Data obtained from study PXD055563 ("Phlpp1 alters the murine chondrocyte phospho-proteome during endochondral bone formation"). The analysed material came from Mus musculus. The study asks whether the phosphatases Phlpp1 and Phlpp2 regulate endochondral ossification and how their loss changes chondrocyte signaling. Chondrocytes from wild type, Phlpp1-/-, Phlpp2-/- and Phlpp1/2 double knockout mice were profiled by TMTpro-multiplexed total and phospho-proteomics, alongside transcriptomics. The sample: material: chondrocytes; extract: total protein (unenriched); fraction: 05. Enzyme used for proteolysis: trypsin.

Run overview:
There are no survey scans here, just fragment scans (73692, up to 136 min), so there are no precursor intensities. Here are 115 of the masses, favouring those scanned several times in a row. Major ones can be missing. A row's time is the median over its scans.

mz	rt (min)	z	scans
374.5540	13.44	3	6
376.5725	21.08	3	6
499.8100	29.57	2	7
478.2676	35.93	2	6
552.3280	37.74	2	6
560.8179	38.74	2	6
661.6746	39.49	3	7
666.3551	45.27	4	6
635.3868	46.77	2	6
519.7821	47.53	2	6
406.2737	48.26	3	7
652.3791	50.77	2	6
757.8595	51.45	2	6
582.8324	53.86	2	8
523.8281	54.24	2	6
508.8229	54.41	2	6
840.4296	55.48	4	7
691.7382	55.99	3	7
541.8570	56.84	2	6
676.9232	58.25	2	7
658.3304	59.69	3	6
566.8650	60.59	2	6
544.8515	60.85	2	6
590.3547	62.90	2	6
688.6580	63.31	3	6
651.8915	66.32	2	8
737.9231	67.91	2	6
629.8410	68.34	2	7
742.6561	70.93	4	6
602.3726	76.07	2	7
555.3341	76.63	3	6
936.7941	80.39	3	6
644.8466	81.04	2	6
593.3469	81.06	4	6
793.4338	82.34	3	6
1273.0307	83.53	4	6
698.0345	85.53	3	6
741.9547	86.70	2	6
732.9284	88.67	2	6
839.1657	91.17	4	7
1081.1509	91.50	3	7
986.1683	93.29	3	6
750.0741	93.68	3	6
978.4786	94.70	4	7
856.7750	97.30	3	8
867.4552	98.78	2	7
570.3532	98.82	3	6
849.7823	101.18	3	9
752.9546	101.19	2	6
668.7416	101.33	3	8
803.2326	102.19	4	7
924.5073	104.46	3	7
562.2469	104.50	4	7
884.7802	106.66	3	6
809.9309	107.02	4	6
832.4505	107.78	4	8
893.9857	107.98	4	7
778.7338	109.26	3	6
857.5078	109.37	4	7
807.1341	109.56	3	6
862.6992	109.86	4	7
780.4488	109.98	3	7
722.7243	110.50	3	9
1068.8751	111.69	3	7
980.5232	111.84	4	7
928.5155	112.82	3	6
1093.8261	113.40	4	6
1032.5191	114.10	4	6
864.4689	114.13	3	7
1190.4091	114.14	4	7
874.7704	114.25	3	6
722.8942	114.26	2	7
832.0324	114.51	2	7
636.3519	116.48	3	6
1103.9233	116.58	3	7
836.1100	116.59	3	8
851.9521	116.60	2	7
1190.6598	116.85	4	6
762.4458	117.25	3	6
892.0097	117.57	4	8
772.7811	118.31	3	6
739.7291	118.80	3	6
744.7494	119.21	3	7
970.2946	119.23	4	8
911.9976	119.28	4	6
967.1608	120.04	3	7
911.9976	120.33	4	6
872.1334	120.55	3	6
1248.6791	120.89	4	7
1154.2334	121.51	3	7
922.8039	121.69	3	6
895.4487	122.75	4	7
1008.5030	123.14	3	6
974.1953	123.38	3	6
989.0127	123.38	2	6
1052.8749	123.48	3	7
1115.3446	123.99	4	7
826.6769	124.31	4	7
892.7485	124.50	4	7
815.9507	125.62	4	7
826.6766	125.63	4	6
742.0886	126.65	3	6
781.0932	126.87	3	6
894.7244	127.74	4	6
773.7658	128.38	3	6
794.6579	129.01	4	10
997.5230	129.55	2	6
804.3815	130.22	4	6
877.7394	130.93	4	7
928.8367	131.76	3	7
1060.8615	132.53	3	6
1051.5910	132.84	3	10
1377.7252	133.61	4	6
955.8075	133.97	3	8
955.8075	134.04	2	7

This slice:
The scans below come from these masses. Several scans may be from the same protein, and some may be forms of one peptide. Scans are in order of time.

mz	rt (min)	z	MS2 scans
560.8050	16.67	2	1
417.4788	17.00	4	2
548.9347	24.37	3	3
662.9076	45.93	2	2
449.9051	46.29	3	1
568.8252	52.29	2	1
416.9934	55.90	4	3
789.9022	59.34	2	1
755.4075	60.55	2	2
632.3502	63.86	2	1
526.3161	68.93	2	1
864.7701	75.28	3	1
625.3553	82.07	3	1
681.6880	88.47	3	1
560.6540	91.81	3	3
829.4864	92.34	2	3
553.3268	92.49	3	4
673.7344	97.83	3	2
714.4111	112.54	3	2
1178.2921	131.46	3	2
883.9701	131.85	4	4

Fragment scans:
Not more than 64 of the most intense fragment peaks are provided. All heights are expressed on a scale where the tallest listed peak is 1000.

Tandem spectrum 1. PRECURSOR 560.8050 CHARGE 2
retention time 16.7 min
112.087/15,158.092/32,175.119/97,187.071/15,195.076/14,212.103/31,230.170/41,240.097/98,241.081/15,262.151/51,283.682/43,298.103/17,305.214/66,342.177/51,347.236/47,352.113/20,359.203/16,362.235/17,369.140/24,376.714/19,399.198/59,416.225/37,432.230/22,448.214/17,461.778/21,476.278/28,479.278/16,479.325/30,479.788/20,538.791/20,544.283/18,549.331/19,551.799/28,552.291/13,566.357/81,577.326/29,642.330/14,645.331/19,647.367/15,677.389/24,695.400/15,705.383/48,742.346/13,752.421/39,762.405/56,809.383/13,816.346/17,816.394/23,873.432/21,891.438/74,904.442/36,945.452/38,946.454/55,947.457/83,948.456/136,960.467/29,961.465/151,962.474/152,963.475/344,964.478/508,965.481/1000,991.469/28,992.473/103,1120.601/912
Labelled peaks:
y1 175.119
y2 262.151
y3 359.203
y4 416.225
y5 544.283
y6 645.331
b1 362.235
b2 476.278
b3 577.326
b4 705.383
b5 762.405
y1-NH3 158.092
y3-NH3 342.177
y4-NH3 399.198
y7-NH3 742.346
a3 549.331
a4 677.389
parent-H2O²⁺ 551.799
parent-NH3²⁺ 552.291
parent 1120.601
imm(R-NH3) 112.087
tag ion 305.214
Likeliest peptide: [TMTpro]-GNTQGPSR, probability 0.90

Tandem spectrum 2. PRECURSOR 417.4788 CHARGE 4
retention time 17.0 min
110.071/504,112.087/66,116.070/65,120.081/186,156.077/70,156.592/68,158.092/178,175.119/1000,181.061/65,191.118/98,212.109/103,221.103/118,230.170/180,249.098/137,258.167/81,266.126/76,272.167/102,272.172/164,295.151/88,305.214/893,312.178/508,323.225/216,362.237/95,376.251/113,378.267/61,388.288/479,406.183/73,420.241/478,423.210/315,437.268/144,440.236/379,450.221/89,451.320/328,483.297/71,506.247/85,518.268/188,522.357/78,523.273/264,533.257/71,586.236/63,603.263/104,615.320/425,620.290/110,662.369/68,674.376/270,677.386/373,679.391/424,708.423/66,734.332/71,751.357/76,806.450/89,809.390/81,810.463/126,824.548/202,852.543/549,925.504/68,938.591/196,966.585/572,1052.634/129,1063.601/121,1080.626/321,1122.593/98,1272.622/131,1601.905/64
Labelled peaks:
y1 175.119
y2 312.178
y2²⁺ 156.592
y3 440.236
b1 420.241
b2 852.543
b3 966.585
b4 1080.626
y1-NH3 158.092
y2-NH3 295.151
y3-NH3 423.210
y3-NH3²⁺ 212.109
y4-CH4SO 523.273
y6-CH4SO 751.357
b4-NH3 1063.601
a2 824.548
a3 938.591
a4 1052.634
int(QH) 266.126
imm(H) 110.071
imm(R-NH3) 112.087
tag ion 305.214
Likeliest peptide: [TMTpro]-DK[TMTpro]NNM[Oxidation]QHR, probability 0.99

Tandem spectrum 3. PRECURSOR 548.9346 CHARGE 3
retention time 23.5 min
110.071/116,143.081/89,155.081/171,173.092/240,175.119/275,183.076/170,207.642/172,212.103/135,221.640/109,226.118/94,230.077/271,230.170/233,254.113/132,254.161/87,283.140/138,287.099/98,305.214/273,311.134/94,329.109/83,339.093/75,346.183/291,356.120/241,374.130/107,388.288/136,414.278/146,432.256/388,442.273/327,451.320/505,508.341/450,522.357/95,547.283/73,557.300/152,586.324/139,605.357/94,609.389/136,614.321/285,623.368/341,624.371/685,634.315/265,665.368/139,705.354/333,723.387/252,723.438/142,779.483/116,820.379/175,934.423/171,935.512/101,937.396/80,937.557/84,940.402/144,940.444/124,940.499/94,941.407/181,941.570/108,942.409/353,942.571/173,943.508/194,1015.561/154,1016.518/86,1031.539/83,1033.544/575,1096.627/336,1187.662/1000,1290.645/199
Labelled peaks:
y1 175.119
y4 432.256
y5 547.283
y6 634.315
y7 705.354
y8 820.379
y9 934.423
b1 442.273
b1²⁺ 221.640
b2 557.300
b3 614.321
b6 940.444
a1 414.278
a3 586.324
imm(H) 110.071
tag ion 305.214
Likeliest peptide: [TMTpro]-HN[Deamidated]GPNDASDGTVR, probability 0.99

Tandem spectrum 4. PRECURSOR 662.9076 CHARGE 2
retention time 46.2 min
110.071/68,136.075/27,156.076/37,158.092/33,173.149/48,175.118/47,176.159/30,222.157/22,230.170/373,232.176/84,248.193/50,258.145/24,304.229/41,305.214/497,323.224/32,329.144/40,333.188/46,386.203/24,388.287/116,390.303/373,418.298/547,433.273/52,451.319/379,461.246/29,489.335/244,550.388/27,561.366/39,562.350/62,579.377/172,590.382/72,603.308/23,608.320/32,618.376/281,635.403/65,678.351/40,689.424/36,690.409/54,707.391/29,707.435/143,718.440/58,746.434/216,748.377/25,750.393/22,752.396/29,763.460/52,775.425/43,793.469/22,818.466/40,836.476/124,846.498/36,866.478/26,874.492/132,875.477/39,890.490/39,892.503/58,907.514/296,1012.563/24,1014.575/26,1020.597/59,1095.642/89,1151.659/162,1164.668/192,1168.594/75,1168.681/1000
Labelled peaks:
y1 451.319
y2 550.388
y5 836.476
y6 907.514
b1 418.298
b2 489.335
b5 775.425
b6 874.492
y3-NH3 590.382
y5-H2O 818.466
y6-NH3 890.490
a1 390.303
a6 846.498
tag ion 305.214
Likeliest peptide: [TMTpro]-LADNGVK[TMTpro], probability 0.75

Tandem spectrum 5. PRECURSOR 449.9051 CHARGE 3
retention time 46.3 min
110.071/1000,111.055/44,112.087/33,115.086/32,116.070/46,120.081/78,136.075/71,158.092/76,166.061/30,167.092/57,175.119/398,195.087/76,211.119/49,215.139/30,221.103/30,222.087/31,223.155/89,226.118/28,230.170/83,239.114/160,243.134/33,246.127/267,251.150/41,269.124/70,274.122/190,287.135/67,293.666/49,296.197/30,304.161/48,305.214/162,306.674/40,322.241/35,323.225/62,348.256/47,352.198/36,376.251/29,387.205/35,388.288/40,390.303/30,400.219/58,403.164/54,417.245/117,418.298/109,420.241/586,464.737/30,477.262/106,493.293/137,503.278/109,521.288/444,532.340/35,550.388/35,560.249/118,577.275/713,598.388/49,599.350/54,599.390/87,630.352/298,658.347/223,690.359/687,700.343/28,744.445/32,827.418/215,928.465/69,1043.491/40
Labelled peaks:
y1 175.119
y2 304.161
y3 417.245
y4 577.275
y5 690.359
y6 827.418
y7 928.465
y7²⁺ 464.737
b1 420.241
b2 521.288
b3 658.347
y1-NH3 158.092
y2-NH3 287.135
y3-NH3 400.219
y4-NH3 560.249
b2-H2O 503.278
a2 493.293
a3 630.352
int(TH-CO) 211.119
int(LE-CO) 215.139
int(TH-H2O) 221.103
int(HI-CO) 223.155
int(TH) 239.114
int(LE) 243.134
int(IC[Carbamidomethyl]-CO) 246.127
int(HI) 251.150
int(IC[Carbamidomethyl]) 274.122
int(THI) 352.198
int(IC[Carbamidomethyl]L) 387.205
int(C[Carbamidomethyl]LE) 403.164
imm(H) 110.071
imm(R-NH3) 112.087
tag ion 305.214
Likeliest peptide: [TMTpro]-DTHIC[Carbamidomethyl]LER, probability 0.99

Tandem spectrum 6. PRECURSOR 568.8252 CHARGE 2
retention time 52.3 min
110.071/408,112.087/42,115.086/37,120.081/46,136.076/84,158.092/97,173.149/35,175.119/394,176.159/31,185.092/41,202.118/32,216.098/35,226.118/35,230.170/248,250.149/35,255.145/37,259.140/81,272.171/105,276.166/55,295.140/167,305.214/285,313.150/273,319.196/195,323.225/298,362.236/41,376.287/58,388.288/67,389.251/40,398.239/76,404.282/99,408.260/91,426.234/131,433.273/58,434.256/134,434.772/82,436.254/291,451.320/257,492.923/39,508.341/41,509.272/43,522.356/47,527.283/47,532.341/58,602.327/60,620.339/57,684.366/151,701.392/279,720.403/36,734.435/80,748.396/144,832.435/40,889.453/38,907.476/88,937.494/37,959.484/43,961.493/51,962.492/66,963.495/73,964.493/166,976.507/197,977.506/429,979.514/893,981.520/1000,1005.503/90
Labelled peaks:
y1 175.119
y2 276.166
y3 389.251
y6 701.392
b1 436.254
b3 620.339
b4 748.396
y1-NH3 158.092
y2-NH3 259.140
y4-H2O²⁺ 250.149
y6-NH3 684.366
b3-H2O 602.327
a1 408.260
a4 720.403
int(PSQ-H2O) 295.140
int(PSQ) 313.150
int(PSQI) 426.234
int(PSQIT) 527.283
imm(R-NH3) 112.087
tag ion 305.214
Likeliest peptide: [TMTpro]-MPSQITR, probability 0.98

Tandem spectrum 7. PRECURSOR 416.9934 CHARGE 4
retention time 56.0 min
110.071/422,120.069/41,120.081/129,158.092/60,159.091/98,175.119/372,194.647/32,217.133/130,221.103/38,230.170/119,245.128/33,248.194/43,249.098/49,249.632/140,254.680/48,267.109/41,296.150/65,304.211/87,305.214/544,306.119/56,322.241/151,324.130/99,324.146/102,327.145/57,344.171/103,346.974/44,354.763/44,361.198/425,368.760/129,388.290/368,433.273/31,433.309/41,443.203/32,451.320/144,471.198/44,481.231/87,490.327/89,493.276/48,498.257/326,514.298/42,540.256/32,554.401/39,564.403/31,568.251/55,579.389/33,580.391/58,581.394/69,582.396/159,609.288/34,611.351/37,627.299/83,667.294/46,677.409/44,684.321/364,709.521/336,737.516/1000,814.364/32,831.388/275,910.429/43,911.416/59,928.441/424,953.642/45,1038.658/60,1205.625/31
Labelled peaks:
y1 175.119
y2 361.198
y3 498.257
y3²⁺ 249.632
y4 627.299
y5 684.321
y6 831.388
y7 928.441
b1 737.516
b4 1038.658
y1-NH3 158.092
y2-NH3 344.171
y3-NH3 481.231
y4-H2O 609.288
y5-NH3 667.294
y6-NH3 814.364
y7-H2O 910.429
y7-NH3 911.416
a1 709.521
a3 953.642
int(PF-CO) 217.133
int(PF) 245.128
int(EH-H2O) 249.098
int(EH) 267.109
int(HW-CO) 296.150
int(GEH-H2O) 306.119
int(GEH) 324.130
int(HW) 324.146
int(FGEH) 471.198
int(PFGEH) 568.251
imm(H) 110.071
imm(F) 120.081
imm(W) 159.091
tag ion 305.214
Likeliest peptide: [TMTpro]-K[TMTpro]PFGEHWR, probability 0.99

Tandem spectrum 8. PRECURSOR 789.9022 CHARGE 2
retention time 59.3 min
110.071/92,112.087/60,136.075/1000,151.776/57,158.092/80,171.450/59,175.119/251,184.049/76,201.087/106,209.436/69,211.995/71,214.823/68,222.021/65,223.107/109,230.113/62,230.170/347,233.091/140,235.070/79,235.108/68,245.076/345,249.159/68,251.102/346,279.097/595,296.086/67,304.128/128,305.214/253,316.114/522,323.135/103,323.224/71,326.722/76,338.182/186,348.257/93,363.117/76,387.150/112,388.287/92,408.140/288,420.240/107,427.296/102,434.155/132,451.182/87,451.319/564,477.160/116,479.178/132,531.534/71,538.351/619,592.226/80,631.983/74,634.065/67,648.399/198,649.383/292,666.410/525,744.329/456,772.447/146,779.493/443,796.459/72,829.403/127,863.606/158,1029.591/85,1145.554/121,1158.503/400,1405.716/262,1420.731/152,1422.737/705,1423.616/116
Labelled peaks:
y1 451.319
y2 538.351
y3 666.410
y4 779.493
y6 1029.591
b2 279.097
b3 408.140
b4 479.178
y3-H2O 648.399
y3-NH3 649.383
a2 251.102
a4 451.182
int(EA) 201.087
int(AAS) 230.113
int(DE) 245.076
int(DEA) 316.114
int(DEAA) 387.150
imm(Y) 136.075
tag ion 305.214
Likeliest peptide: YDEAASYIQSK[TMTpro], probability 0.99

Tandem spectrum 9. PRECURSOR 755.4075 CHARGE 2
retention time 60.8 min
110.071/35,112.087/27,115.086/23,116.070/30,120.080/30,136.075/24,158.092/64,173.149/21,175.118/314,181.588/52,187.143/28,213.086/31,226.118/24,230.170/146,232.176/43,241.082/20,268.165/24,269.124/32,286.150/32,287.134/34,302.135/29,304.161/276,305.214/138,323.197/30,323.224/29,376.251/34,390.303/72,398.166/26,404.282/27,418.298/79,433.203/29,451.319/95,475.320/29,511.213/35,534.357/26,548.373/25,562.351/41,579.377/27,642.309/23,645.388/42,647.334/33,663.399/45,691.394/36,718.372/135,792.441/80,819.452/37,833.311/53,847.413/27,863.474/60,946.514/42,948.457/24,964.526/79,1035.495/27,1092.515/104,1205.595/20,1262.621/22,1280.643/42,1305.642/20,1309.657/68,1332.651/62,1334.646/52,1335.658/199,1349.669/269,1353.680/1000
Labelled peaks:
y1 175.118
y2 304.161
y3 433.203
y5 647.334
y6 718.372
y7 847.413
y8 948.457
y9 1035.495
y10 1092.515
b1 418.298
b2 475.320
b3 562.351
b4 663.399
b5 792.441
b6 863.474
b7 964.526
y1-NH3 158.092
y2-H2O 286.150
y2-NH3 287.134
b4-H2O 645.388
b7-H2O 946.514
a1 390.303
a3 534.357
int(TEA) 302.135
imm(R-NH3) 112.087
tag ion 305.214
Likeliest peptide: [TMTpro]-LGSTEATIEER, probability 0.99

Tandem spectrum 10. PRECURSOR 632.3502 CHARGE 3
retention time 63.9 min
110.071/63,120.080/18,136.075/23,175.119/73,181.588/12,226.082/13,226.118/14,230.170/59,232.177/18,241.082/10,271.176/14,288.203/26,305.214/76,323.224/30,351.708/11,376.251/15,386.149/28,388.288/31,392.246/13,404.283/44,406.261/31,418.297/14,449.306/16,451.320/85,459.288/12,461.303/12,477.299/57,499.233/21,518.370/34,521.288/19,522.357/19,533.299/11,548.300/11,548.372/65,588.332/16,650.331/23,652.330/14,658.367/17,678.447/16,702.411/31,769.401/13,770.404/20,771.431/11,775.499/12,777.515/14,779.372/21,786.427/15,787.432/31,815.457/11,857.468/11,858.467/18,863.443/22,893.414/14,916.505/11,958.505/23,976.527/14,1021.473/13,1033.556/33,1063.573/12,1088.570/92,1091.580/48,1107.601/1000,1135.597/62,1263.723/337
Labelled peaks:
y1 451.320
y2 548.372
y4 775.499
b1 392.246
b2 521.288
b3 650.331
b4 779.372
b5 893.414
b6 1021.473
tag ion 305.214
Likeliest peptide: [TMTpro]-SEEENQVNLPK[TMTpro], probability 0.90

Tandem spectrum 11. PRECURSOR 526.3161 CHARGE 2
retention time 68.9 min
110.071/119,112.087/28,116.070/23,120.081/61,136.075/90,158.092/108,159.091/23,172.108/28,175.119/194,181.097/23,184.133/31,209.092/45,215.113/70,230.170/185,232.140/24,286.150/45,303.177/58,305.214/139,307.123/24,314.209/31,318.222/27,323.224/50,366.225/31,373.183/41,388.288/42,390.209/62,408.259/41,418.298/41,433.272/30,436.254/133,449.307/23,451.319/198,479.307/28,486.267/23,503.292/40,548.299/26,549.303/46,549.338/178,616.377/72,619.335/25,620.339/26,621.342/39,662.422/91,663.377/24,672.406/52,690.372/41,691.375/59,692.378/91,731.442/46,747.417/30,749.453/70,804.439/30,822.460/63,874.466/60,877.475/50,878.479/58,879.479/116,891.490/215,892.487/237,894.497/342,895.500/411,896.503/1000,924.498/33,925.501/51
Labelled peaks:
y1 175.119
y2 232.140
y3 303.177
y4 390.209
y5 503.292
y6 616.377
b1 436.254
b2 549.338
b3 662.422
b4 749.453
y1-NH3 158.092
y2-NH3 215.113
y3-NH3 286.150
y4-NH3 373.183
y5-NH3 486.267
b4-H2O 731.442
a1 408.259
int(LLS) 314.209
imm(R-NH3) 112.087
tag ion 305.214
Likeliest peptide: [TMTpro]-MLLSAGR, probability 0.99

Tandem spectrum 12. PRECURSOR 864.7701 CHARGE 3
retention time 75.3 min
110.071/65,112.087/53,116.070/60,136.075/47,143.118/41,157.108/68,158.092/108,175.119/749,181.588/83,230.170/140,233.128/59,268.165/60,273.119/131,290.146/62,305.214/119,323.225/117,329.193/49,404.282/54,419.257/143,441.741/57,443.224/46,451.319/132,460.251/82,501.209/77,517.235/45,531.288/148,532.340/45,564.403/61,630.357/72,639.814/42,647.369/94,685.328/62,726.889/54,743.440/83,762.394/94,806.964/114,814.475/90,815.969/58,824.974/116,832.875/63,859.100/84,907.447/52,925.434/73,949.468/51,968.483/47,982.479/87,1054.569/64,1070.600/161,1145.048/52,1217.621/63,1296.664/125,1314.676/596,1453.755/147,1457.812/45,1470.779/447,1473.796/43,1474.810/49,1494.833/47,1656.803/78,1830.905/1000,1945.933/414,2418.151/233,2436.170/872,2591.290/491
Labelled peaks:
y1 175.119
y2 290.146
y4 460.251
y5 531.288
y6 630.357
y7 743.440
y8 814.475
y10 1054.569
y11 1217.621
y12 1314.676
y13 1470.779
y17 1830.905
y18 1945.933
b1 419.257
b2 532.340
b3 647.369
b4 762.394
b9²⁺ 639.814
b14²⁺ 925.434
y1-H2O 157.108
y1-NH3 158.092
y2-NH3 273.119
y4-NH3 443.224
y12-H2O 1296.664
y13-NH3 1453.755
y13-H2O²⁺ 726.889
y17-NH3²⁺ 907.447
parent-NH3³⁺ 859.100
int(PYSH[Oxidation]) 501.209
int(PYSH[Oxidation]AL) 685.328
imm(H) 110.071
imm(R-NH3) 112.087
imm(Y) 136.075
tag ion 305.214
Likeliest peptide: [TMTpro]-NIDDGTSDRPYSH[Oxidation]ALVAGIDR, probability 0.70

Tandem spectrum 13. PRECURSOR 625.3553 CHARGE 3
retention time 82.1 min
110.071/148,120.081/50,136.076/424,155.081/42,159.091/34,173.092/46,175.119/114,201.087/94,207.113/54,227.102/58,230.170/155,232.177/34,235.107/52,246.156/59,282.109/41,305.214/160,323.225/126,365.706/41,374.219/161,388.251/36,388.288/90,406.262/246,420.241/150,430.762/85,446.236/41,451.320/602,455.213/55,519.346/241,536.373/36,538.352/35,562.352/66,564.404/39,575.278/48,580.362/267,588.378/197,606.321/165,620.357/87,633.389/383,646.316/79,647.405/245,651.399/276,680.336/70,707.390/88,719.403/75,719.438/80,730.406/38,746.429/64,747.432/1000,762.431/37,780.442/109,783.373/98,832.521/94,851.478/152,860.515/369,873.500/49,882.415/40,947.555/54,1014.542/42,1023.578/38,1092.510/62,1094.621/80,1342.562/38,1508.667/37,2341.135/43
Labelled peaks:
y1 451.320
y2 580.362
y3 651.399
y4 780.442
y5 851.478
y6 1014.542
b1 406.262
b2 519.346
b3 633.389
b4 747.432
b5 860.515
b6 1023.578
b7 1094.621
y2-H2O 562.352
y4-H2O 762.431
b4-NH3 730.406
a4 719.438
a5 832.521
int(AE-CO) 173.092
int(AE) 201.087
int(YA-CO) 207.113
int(YA) 235.107
imm(Y) 136.076
tag ion 305.214
Likeliest peptide: [TMTpro]-TLNNLYAEAEK[TMTpro], probability 0.99

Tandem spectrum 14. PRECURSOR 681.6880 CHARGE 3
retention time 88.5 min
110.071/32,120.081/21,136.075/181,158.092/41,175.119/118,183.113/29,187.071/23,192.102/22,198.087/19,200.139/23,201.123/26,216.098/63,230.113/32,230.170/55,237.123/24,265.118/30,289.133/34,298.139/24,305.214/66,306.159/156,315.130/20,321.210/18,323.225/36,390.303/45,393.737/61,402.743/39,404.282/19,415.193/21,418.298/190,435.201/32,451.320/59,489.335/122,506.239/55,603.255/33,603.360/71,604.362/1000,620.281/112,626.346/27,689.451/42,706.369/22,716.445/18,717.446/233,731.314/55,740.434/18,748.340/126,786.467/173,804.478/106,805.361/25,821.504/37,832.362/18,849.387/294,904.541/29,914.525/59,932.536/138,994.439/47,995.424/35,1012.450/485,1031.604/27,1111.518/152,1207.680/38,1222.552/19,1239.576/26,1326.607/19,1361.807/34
Labelled peaks:
y1 175.119
y2 306.159
y3 435.201
y4 506.239
y5 620.281
y6 748.340
y7 849.387
y8 1012.450
y9 1111.518
y10 1239.576
y11 1326.607
b1 418.298
b2 489.335
b3 604.362
b4 717.446
b5 804.478
b6 932.536
b7 1031.604
y1-NH3 158.092
y2-NH3 289.133
y5-NH3 603.255
y6-NH3 731.314
y7-NH3 832.362
y8-H2O 994.439
y8-NH3 995.424
y10-NH3 1222.552
b5-H2O 786.467
b6-H2O 914.525
a1 390.303
a4 689.451
a6 904.541
int(IS-H2O) 183.113
int(AD) 187.071
int(SQ-H2O) 198.087
int(IS) 201.123
int(SQ) 216.098
int(TQ) 230.113
int(YT-CO) 237.123
int(YT) 265.118
int(NAE) 315.130
int(TQNA) 415.193
imm(Y) 136.075
tag ion 305.214
Likeliest peptide: [TMTpro]-IADISQVYTQNAEMR, probability 0.99

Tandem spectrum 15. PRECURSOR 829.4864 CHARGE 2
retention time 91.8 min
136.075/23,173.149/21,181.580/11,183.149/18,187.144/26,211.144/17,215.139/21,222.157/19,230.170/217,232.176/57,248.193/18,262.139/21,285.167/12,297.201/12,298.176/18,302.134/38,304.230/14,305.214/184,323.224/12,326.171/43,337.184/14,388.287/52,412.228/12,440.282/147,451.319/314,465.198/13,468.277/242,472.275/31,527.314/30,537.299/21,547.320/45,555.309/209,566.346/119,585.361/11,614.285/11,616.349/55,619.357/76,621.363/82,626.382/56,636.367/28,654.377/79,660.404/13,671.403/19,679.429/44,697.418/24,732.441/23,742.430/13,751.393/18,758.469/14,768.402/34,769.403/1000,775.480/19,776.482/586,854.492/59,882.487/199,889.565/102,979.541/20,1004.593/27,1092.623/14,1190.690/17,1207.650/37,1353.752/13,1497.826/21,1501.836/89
Labelled peaks:
y1 451.319
y2 566.346
y3 679.429
y4 776.482
y5 889.565
y6 1004.593
y8 1190.690
b1 468.277
b2 555.309
b3 654.377
b4 769.403
b5 882.487
b6 979.541
b7 1092.623
b8 1207.650
y4-H2O 758.469
b2-H2O 537.299
b3-H2O 636.367
b4-H2O 751.393
a1 440.282
a2 527.314
a3 626.382
a5 854.492
int(IP-CO) 183.149
int(IP) 211.144
int(SVD) 302.134
int(DIP) 326.171
imm(Y) 136.075
tag ion 305.214
Likeliest peptide: [TMTpro]-YSVDIPLDK[TMTpro], probability 0.99

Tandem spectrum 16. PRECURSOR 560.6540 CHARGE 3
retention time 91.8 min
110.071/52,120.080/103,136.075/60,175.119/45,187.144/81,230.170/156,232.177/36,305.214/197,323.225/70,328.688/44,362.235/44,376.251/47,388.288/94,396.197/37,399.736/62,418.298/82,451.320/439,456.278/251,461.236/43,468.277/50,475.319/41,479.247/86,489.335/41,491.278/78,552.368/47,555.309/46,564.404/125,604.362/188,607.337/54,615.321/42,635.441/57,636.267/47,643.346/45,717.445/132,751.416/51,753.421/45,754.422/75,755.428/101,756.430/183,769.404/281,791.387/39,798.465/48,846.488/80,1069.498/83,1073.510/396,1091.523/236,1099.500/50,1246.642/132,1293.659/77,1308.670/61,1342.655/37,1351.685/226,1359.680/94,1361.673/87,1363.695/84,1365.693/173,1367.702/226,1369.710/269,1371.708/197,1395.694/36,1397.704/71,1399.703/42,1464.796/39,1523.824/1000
Relative to scan 15, the neutral mass is about 21.98 Da heavier. Shared peaks include that scan's b1, b2, b4 and y1. Shifted by that mass: scan 15's y4 to 798.465.
Labelled peaks:
y1 451.320
y4 798.465
y4²⁺ 399.736
y5²⁺ 456.278
b1 468.277
b2 555.309
b4 769.404
imm(Y) 136.075
tag ion 305.214
Likeliest peptide: [TMTpro]-YSVDIPLDK[TMTpro] with a sodium ion in place of a proton (+21.982 Da); the site is not settled, probability 0.85

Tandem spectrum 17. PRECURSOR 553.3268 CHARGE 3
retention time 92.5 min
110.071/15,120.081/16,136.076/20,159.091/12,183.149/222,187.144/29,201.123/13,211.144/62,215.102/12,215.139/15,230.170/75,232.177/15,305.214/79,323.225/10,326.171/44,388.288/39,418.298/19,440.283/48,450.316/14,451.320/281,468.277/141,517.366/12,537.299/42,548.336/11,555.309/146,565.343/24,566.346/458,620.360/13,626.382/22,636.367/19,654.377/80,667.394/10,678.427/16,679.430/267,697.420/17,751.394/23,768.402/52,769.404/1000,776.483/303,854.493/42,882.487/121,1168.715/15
Same neutral mass as scan 15, at another charge. Recurring here: scan 15's b2, b3, b4, b5, y1, y2, y3 and y4.
Labelled peaks:
y1 451.320
y2 566.346
y3 679.430
y4 776.483
b1 468.277
b2 555.309
b3 654.377
b4 769.404
b5 882.487
y2-H2O 548.336
b2-H2O 537.299
b3-H2O 636.367
b4-H2O 751.394
a1 440.283
a3 626.382
a5 854.493
int(IP-CO) 183.149
int(IP) 211.144
int(VD) 215.102
int(DIP) 326.171
imm(Y) 136.076
tag ion 305.214
Likeliest peptide: [TMTpro]-YSVDIPLDK[TMTpro], probability 0.99

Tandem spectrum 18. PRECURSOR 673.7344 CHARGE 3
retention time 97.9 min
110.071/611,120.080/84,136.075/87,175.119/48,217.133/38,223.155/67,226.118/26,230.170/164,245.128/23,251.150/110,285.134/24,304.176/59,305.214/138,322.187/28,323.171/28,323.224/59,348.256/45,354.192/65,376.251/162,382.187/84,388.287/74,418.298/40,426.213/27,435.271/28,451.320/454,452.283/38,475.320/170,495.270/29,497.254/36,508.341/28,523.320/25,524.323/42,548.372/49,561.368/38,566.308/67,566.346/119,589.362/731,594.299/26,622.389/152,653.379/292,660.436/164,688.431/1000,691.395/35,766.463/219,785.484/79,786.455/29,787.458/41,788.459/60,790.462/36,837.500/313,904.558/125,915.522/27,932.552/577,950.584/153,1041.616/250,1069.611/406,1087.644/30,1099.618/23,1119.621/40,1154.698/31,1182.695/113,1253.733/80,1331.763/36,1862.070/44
Labelled peaks:
y1 451.320
y2 566.346
y3 653.379
y4 766.463
y5 837.500
y6 950.584
y7 1087.644
y9 1331.763
b1 376.251
b2 475.320
b3 589.362
b4 688.431
b5 785.484
b6 932.552
b7 1069.611
b8 1182.695
b9 1253.733
b6-NH3 915.522
a1 348.256
a3 561.368
a4 660.436
a6 904.558
a7 1041.616
a8 1154.698
int(PF-CO) 217.133
int(HL-CO) 223.155
int(PF) 245.128
int(HL) 251.150
int(FH) 285.134
int(HLA) 322.187
int(PFH) 382.187
int(HLAL) 435.271
int(PFHL) 495.270
int(PFHLA) 566.308
imm(H) 110.071
imm(F) 120.080
tag ion 305.214
Likeliest peptide: [TMTpro]-AVNVPFHLALSDK[TMTpro], probability 0.99

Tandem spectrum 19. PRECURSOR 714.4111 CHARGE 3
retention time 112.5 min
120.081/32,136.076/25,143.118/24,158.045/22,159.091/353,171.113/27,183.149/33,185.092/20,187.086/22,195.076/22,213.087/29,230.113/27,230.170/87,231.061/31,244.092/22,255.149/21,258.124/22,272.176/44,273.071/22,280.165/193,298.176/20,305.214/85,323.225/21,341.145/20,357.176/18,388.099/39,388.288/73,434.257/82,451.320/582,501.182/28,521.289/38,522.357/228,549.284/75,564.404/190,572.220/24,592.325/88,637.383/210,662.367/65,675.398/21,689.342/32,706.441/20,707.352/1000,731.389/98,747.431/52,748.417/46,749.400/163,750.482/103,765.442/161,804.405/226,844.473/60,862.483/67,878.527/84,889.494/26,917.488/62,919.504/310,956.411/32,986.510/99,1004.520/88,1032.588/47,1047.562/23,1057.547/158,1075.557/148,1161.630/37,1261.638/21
Labelled peaks:
y1 451.320
y2 564.404
y3 750.482
b1 434.257
b2 549.284
b3 662.367
b4 749.400
b5 862.483
b6 919.504
b7 1032.588
b8 1161.630
b4-H2O 731.389
b5-H2O 844.473
a2 521.289
imm(W) 159.091
tag ion 305.214
Likeliest peptide: [TMTpro]-EDLSLGLETQWLK[TMTpro] via the M+1 peak, probability 0.50; [TMTpro]-EDISLGLETQWLK[TMTpro] via the M+1 peak, probability 0.50
I/L variants: identical fragment masses.

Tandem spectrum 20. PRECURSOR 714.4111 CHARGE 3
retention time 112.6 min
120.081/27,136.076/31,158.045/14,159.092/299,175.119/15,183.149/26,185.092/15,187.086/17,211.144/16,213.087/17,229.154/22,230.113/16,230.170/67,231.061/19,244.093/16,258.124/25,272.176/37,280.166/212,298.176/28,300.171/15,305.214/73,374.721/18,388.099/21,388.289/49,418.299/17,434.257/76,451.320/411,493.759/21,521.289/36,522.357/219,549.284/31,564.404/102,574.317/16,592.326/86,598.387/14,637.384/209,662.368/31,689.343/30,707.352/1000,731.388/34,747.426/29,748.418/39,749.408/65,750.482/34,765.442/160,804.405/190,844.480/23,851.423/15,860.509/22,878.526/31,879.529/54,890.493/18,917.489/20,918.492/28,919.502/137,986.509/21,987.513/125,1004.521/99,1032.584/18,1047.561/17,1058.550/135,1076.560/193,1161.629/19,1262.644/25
Labelled peaks:
y1 451.320
y2 564.404
y3 750.482
b1 434.257
b2 549.284
b3 662.368
b6 919.502
b7 1032.584
b8 1161.629
b4-H2O 731.388
b5-H2O 844.480
a2 521.289
imm(W) 159.092
tag ion 305.214
Likeliest peptide: [TMTpro]-EDLSLGLETQWLK[TMTpro] via the M+1 peak, probability 0.50; [TMTpro]-EDISLGLETQWLK[TMTpro] via the M+1 peak, probability 0.50
I/L variants: identical fragment masses.

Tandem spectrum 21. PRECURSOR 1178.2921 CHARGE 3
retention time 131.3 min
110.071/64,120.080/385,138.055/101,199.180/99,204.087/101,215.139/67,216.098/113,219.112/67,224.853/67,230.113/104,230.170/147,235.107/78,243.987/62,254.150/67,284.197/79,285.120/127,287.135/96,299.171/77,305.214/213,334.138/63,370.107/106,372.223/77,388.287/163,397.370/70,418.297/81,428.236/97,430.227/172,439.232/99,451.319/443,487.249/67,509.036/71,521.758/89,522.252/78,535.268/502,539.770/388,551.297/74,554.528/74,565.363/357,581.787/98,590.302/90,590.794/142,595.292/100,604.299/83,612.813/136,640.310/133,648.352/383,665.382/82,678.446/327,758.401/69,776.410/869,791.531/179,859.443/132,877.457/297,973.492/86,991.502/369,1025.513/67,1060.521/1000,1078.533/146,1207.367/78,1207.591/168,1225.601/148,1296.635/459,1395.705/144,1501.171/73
Labelled peaks:
y1 451.319
y2 565.363
y3 678.446
y4 791.531
b2 535.268
b3 648.352
b4 776.410
b5 877.457
b6 991.502
b7 1078.533
b8 1225.601
b9 1296.635
b10 1395.705
b4-H2O 758.401
b5-H2O 859.443
b6-H2O 973.492
b7-H2O 1060.521
b8-H2O 1207.591
int(LT) 215.139
int(TN) 216.098
int(FA) 219.112
int(QT) 230.113
int(SF) 235.107
int(AVL) 284.197
int(TQG) 287.135
int(QGL) 299.171
imm(F) 120.080
tag ion 305.214
Likeliest peptide: [TMTpro]-DDLQTNSFAVLLTQGLESNDFEILNK[TMTpro], probability 0.99

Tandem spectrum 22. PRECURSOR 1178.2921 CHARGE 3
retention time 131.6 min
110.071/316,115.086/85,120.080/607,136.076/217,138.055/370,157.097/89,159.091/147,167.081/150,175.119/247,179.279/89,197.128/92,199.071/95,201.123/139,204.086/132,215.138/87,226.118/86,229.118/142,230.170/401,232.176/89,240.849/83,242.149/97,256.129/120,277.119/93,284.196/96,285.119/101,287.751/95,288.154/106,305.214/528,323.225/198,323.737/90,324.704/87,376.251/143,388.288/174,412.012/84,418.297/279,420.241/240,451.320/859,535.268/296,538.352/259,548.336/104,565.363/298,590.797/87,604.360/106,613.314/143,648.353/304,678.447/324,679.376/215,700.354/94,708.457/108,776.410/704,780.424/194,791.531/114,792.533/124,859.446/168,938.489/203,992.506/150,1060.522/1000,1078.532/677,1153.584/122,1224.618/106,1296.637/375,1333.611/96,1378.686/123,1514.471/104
Same precursor as scan 21 and at about the same time. The peaks in common include that scan's b3, b4, b7, b9, y1, y2, y3 and y4.
Labelled peaks:
y1 451.320
y2 565.363
y3 678.447
y4 791.531
b1 420.241
b2 535.268
b3 648.353
b4 776.410
b7 1078.532
b9 1296.637
y2-NH3 548.336
b5-H2O 859.446
b7-H2O 1060.522
b10-NH3 1378.686
int(LT-H2O) 197.128
int(DL-CO) 201.123
int(LT) 215.138
int(DL) 229.118
int(LQ) 242.149
int(FE) 277.119
int(AVL) 284.196
imm(F) 120.080
tag ion 305.214
Likeliest peptide: [TMTpro]-DDLQTNSFAVLLTQGLESNDFEILNK[TMTpro], probability 0.90

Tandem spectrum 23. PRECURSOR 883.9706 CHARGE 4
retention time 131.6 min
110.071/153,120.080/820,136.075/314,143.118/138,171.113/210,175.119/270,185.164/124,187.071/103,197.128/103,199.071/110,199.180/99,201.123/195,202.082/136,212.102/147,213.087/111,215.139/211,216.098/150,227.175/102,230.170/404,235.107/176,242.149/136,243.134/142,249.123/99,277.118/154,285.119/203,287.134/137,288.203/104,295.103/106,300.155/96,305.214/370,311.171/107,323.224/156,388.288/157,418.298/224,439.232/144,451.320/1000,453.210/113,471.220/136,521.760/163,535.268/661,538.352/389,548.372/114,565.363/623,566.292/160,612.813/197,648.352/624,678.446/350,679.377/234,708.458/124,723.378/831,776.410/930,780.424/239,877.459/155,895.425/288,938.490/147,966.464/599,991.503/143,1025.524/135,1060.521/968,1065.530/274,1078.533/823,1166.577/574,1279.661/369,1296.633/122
Same neutral mass as scan 21, at another charge and at about the same time. Recurring here: that scan's b4, b5, b6, b7, b9, y1, y2 and y3.
Labelled peaks:
y1 451.320
y2 565.363
y3 678.446
b2 535.268
b3 648.352
b4 776.410
b5 877.459
b6 991.503
b7 1078.533
b9 1296.633
b7-H2O 1060.521
int(AV-CO) 143.118
int(AV) 171.113
int(LT-H2O) 197.128
int(LL-CO) 199.180
int(NS) 202.082
int(LT) 215.139
int(TN) 216.098
int(LL) 227.175
int(SF) 235.107
int(LQ) 242.149
int(LE) 243.134
int(FE-CO) 249.123
int(FE) 277.118
int(TQG) 287.134
int(GLE) 300.155
imm(F) 120.080
tag ion 305.214
Likeliest peptide: [TMTpro]-DDLQTNSFAVLLTQGLESNDFEILNK[TMTpro], probability 0.90

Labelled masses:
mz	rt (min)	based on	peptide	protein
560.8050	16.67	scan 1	[TMTpro]-GNTQGPSR	Rab3gap2
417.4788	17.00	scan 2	[TMTpro]-DK[TMTpro]NNM[Oxidation]QHR	Hnrnph3
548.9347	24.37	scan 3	[TMTpro]-HN[Deamidated]GPNDASDGTVR	Hnrnph3
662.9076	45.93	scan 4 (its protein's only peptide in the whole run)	[TMTpro]-LADNGVK[TMTpro] (uncertain)	Nlrp14, if the peptide is right (rests on one peptide)
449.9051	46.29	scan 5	[TMTpro]-DTHIC[Carbamidomethyl]LER	Wdr43
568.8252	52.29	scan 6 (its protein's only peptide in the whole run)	[TMTpro]-MPSQITR	Otud4 (rests on one peptide)
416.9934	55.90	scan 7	[TMTpro]-K[TMTpro]PFGEHWR	Sdha
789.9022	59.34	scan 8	YDEAASYIQSK[TMTpro]	Gnai2
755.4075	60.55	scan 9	[TMTpro]-LGSTEATIEER	Wdr43
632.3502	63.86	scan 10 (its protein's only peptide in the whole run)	[TMTpro]-SEEENQVNLPK[TMTpro]	Gch1 (rests on one peptide)
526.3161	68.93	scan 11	[TMTpro]-MLLSAGR	Wdr43
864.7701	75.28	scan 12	[TMTpro]-NIDDGTSDRPYSH[Oxidation]ALVAGIDR (uncertain)	Rpl27, if the peptide is right
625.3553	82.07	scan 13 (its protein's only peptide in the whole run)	[TMTpro]-TLNNLYAEAEK[TMTpro]	Golga7 (rests on one peptide)
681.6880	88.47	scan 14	[TMTpro]-IADISQVYTQNAEMR	Psma6
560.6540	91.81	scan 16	[TMTpro]-YSVDIPLDK[TMTpro] and a sodium ion in place of a proton (+21.982 Da), position not fixed by the fragments	Rpl27
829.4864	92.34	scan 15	[TMTpro]-YSVDIPLDK[TMTpro]	Rpl27
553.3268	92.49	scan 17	[TMTpro]-YSVDIPLDK[TMTpro]	Rpl27
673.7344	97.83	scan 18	[TMTpro]-AVNVPFHLALSDK[TMTpro]	Rab3gap2
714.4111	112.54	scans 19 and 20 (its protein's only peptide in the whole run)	[TMTpro]-EDLSLGLETQWLK[TMTpro] via the M+1 peak (I or L uncertain)	Icam1 (rests on one peptide)
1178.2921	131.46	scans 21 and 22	[TMTpro]-DDLQTNSFAVLLTQGLESNDFEILNK[TMTpro]	Wdr43
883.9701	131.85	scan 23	[TMTpro]-DDLQTNSFAVLLTQGLESNDFEILNK[TMTpro]	Wdr43

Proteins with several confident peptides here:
- Scans 1 and 18: 2 peptides of Rab3 GTPase-activating protein non-catalytic subunit (Rab3gap2, Q8BMG7). These scans cover residues 451-458 and 532-544 of its 1366 residues.
- Scans 2 and 3: 2 peptides of Heterogeneous nuclear ribonucleoprotein H3 (Hnrnph3, D3Z3N4). These scans cover residues 7-19 and 254-261 of its 346 residues.
- Scans 5, 9, 11, 21, 22 and 23: 4 peptides of WD repeat-containing protein 43 (Wdr43, Q6ZQL4). These scans cover residues 182-188, 367-374, 430-440 and 453-478 of its 677 residues.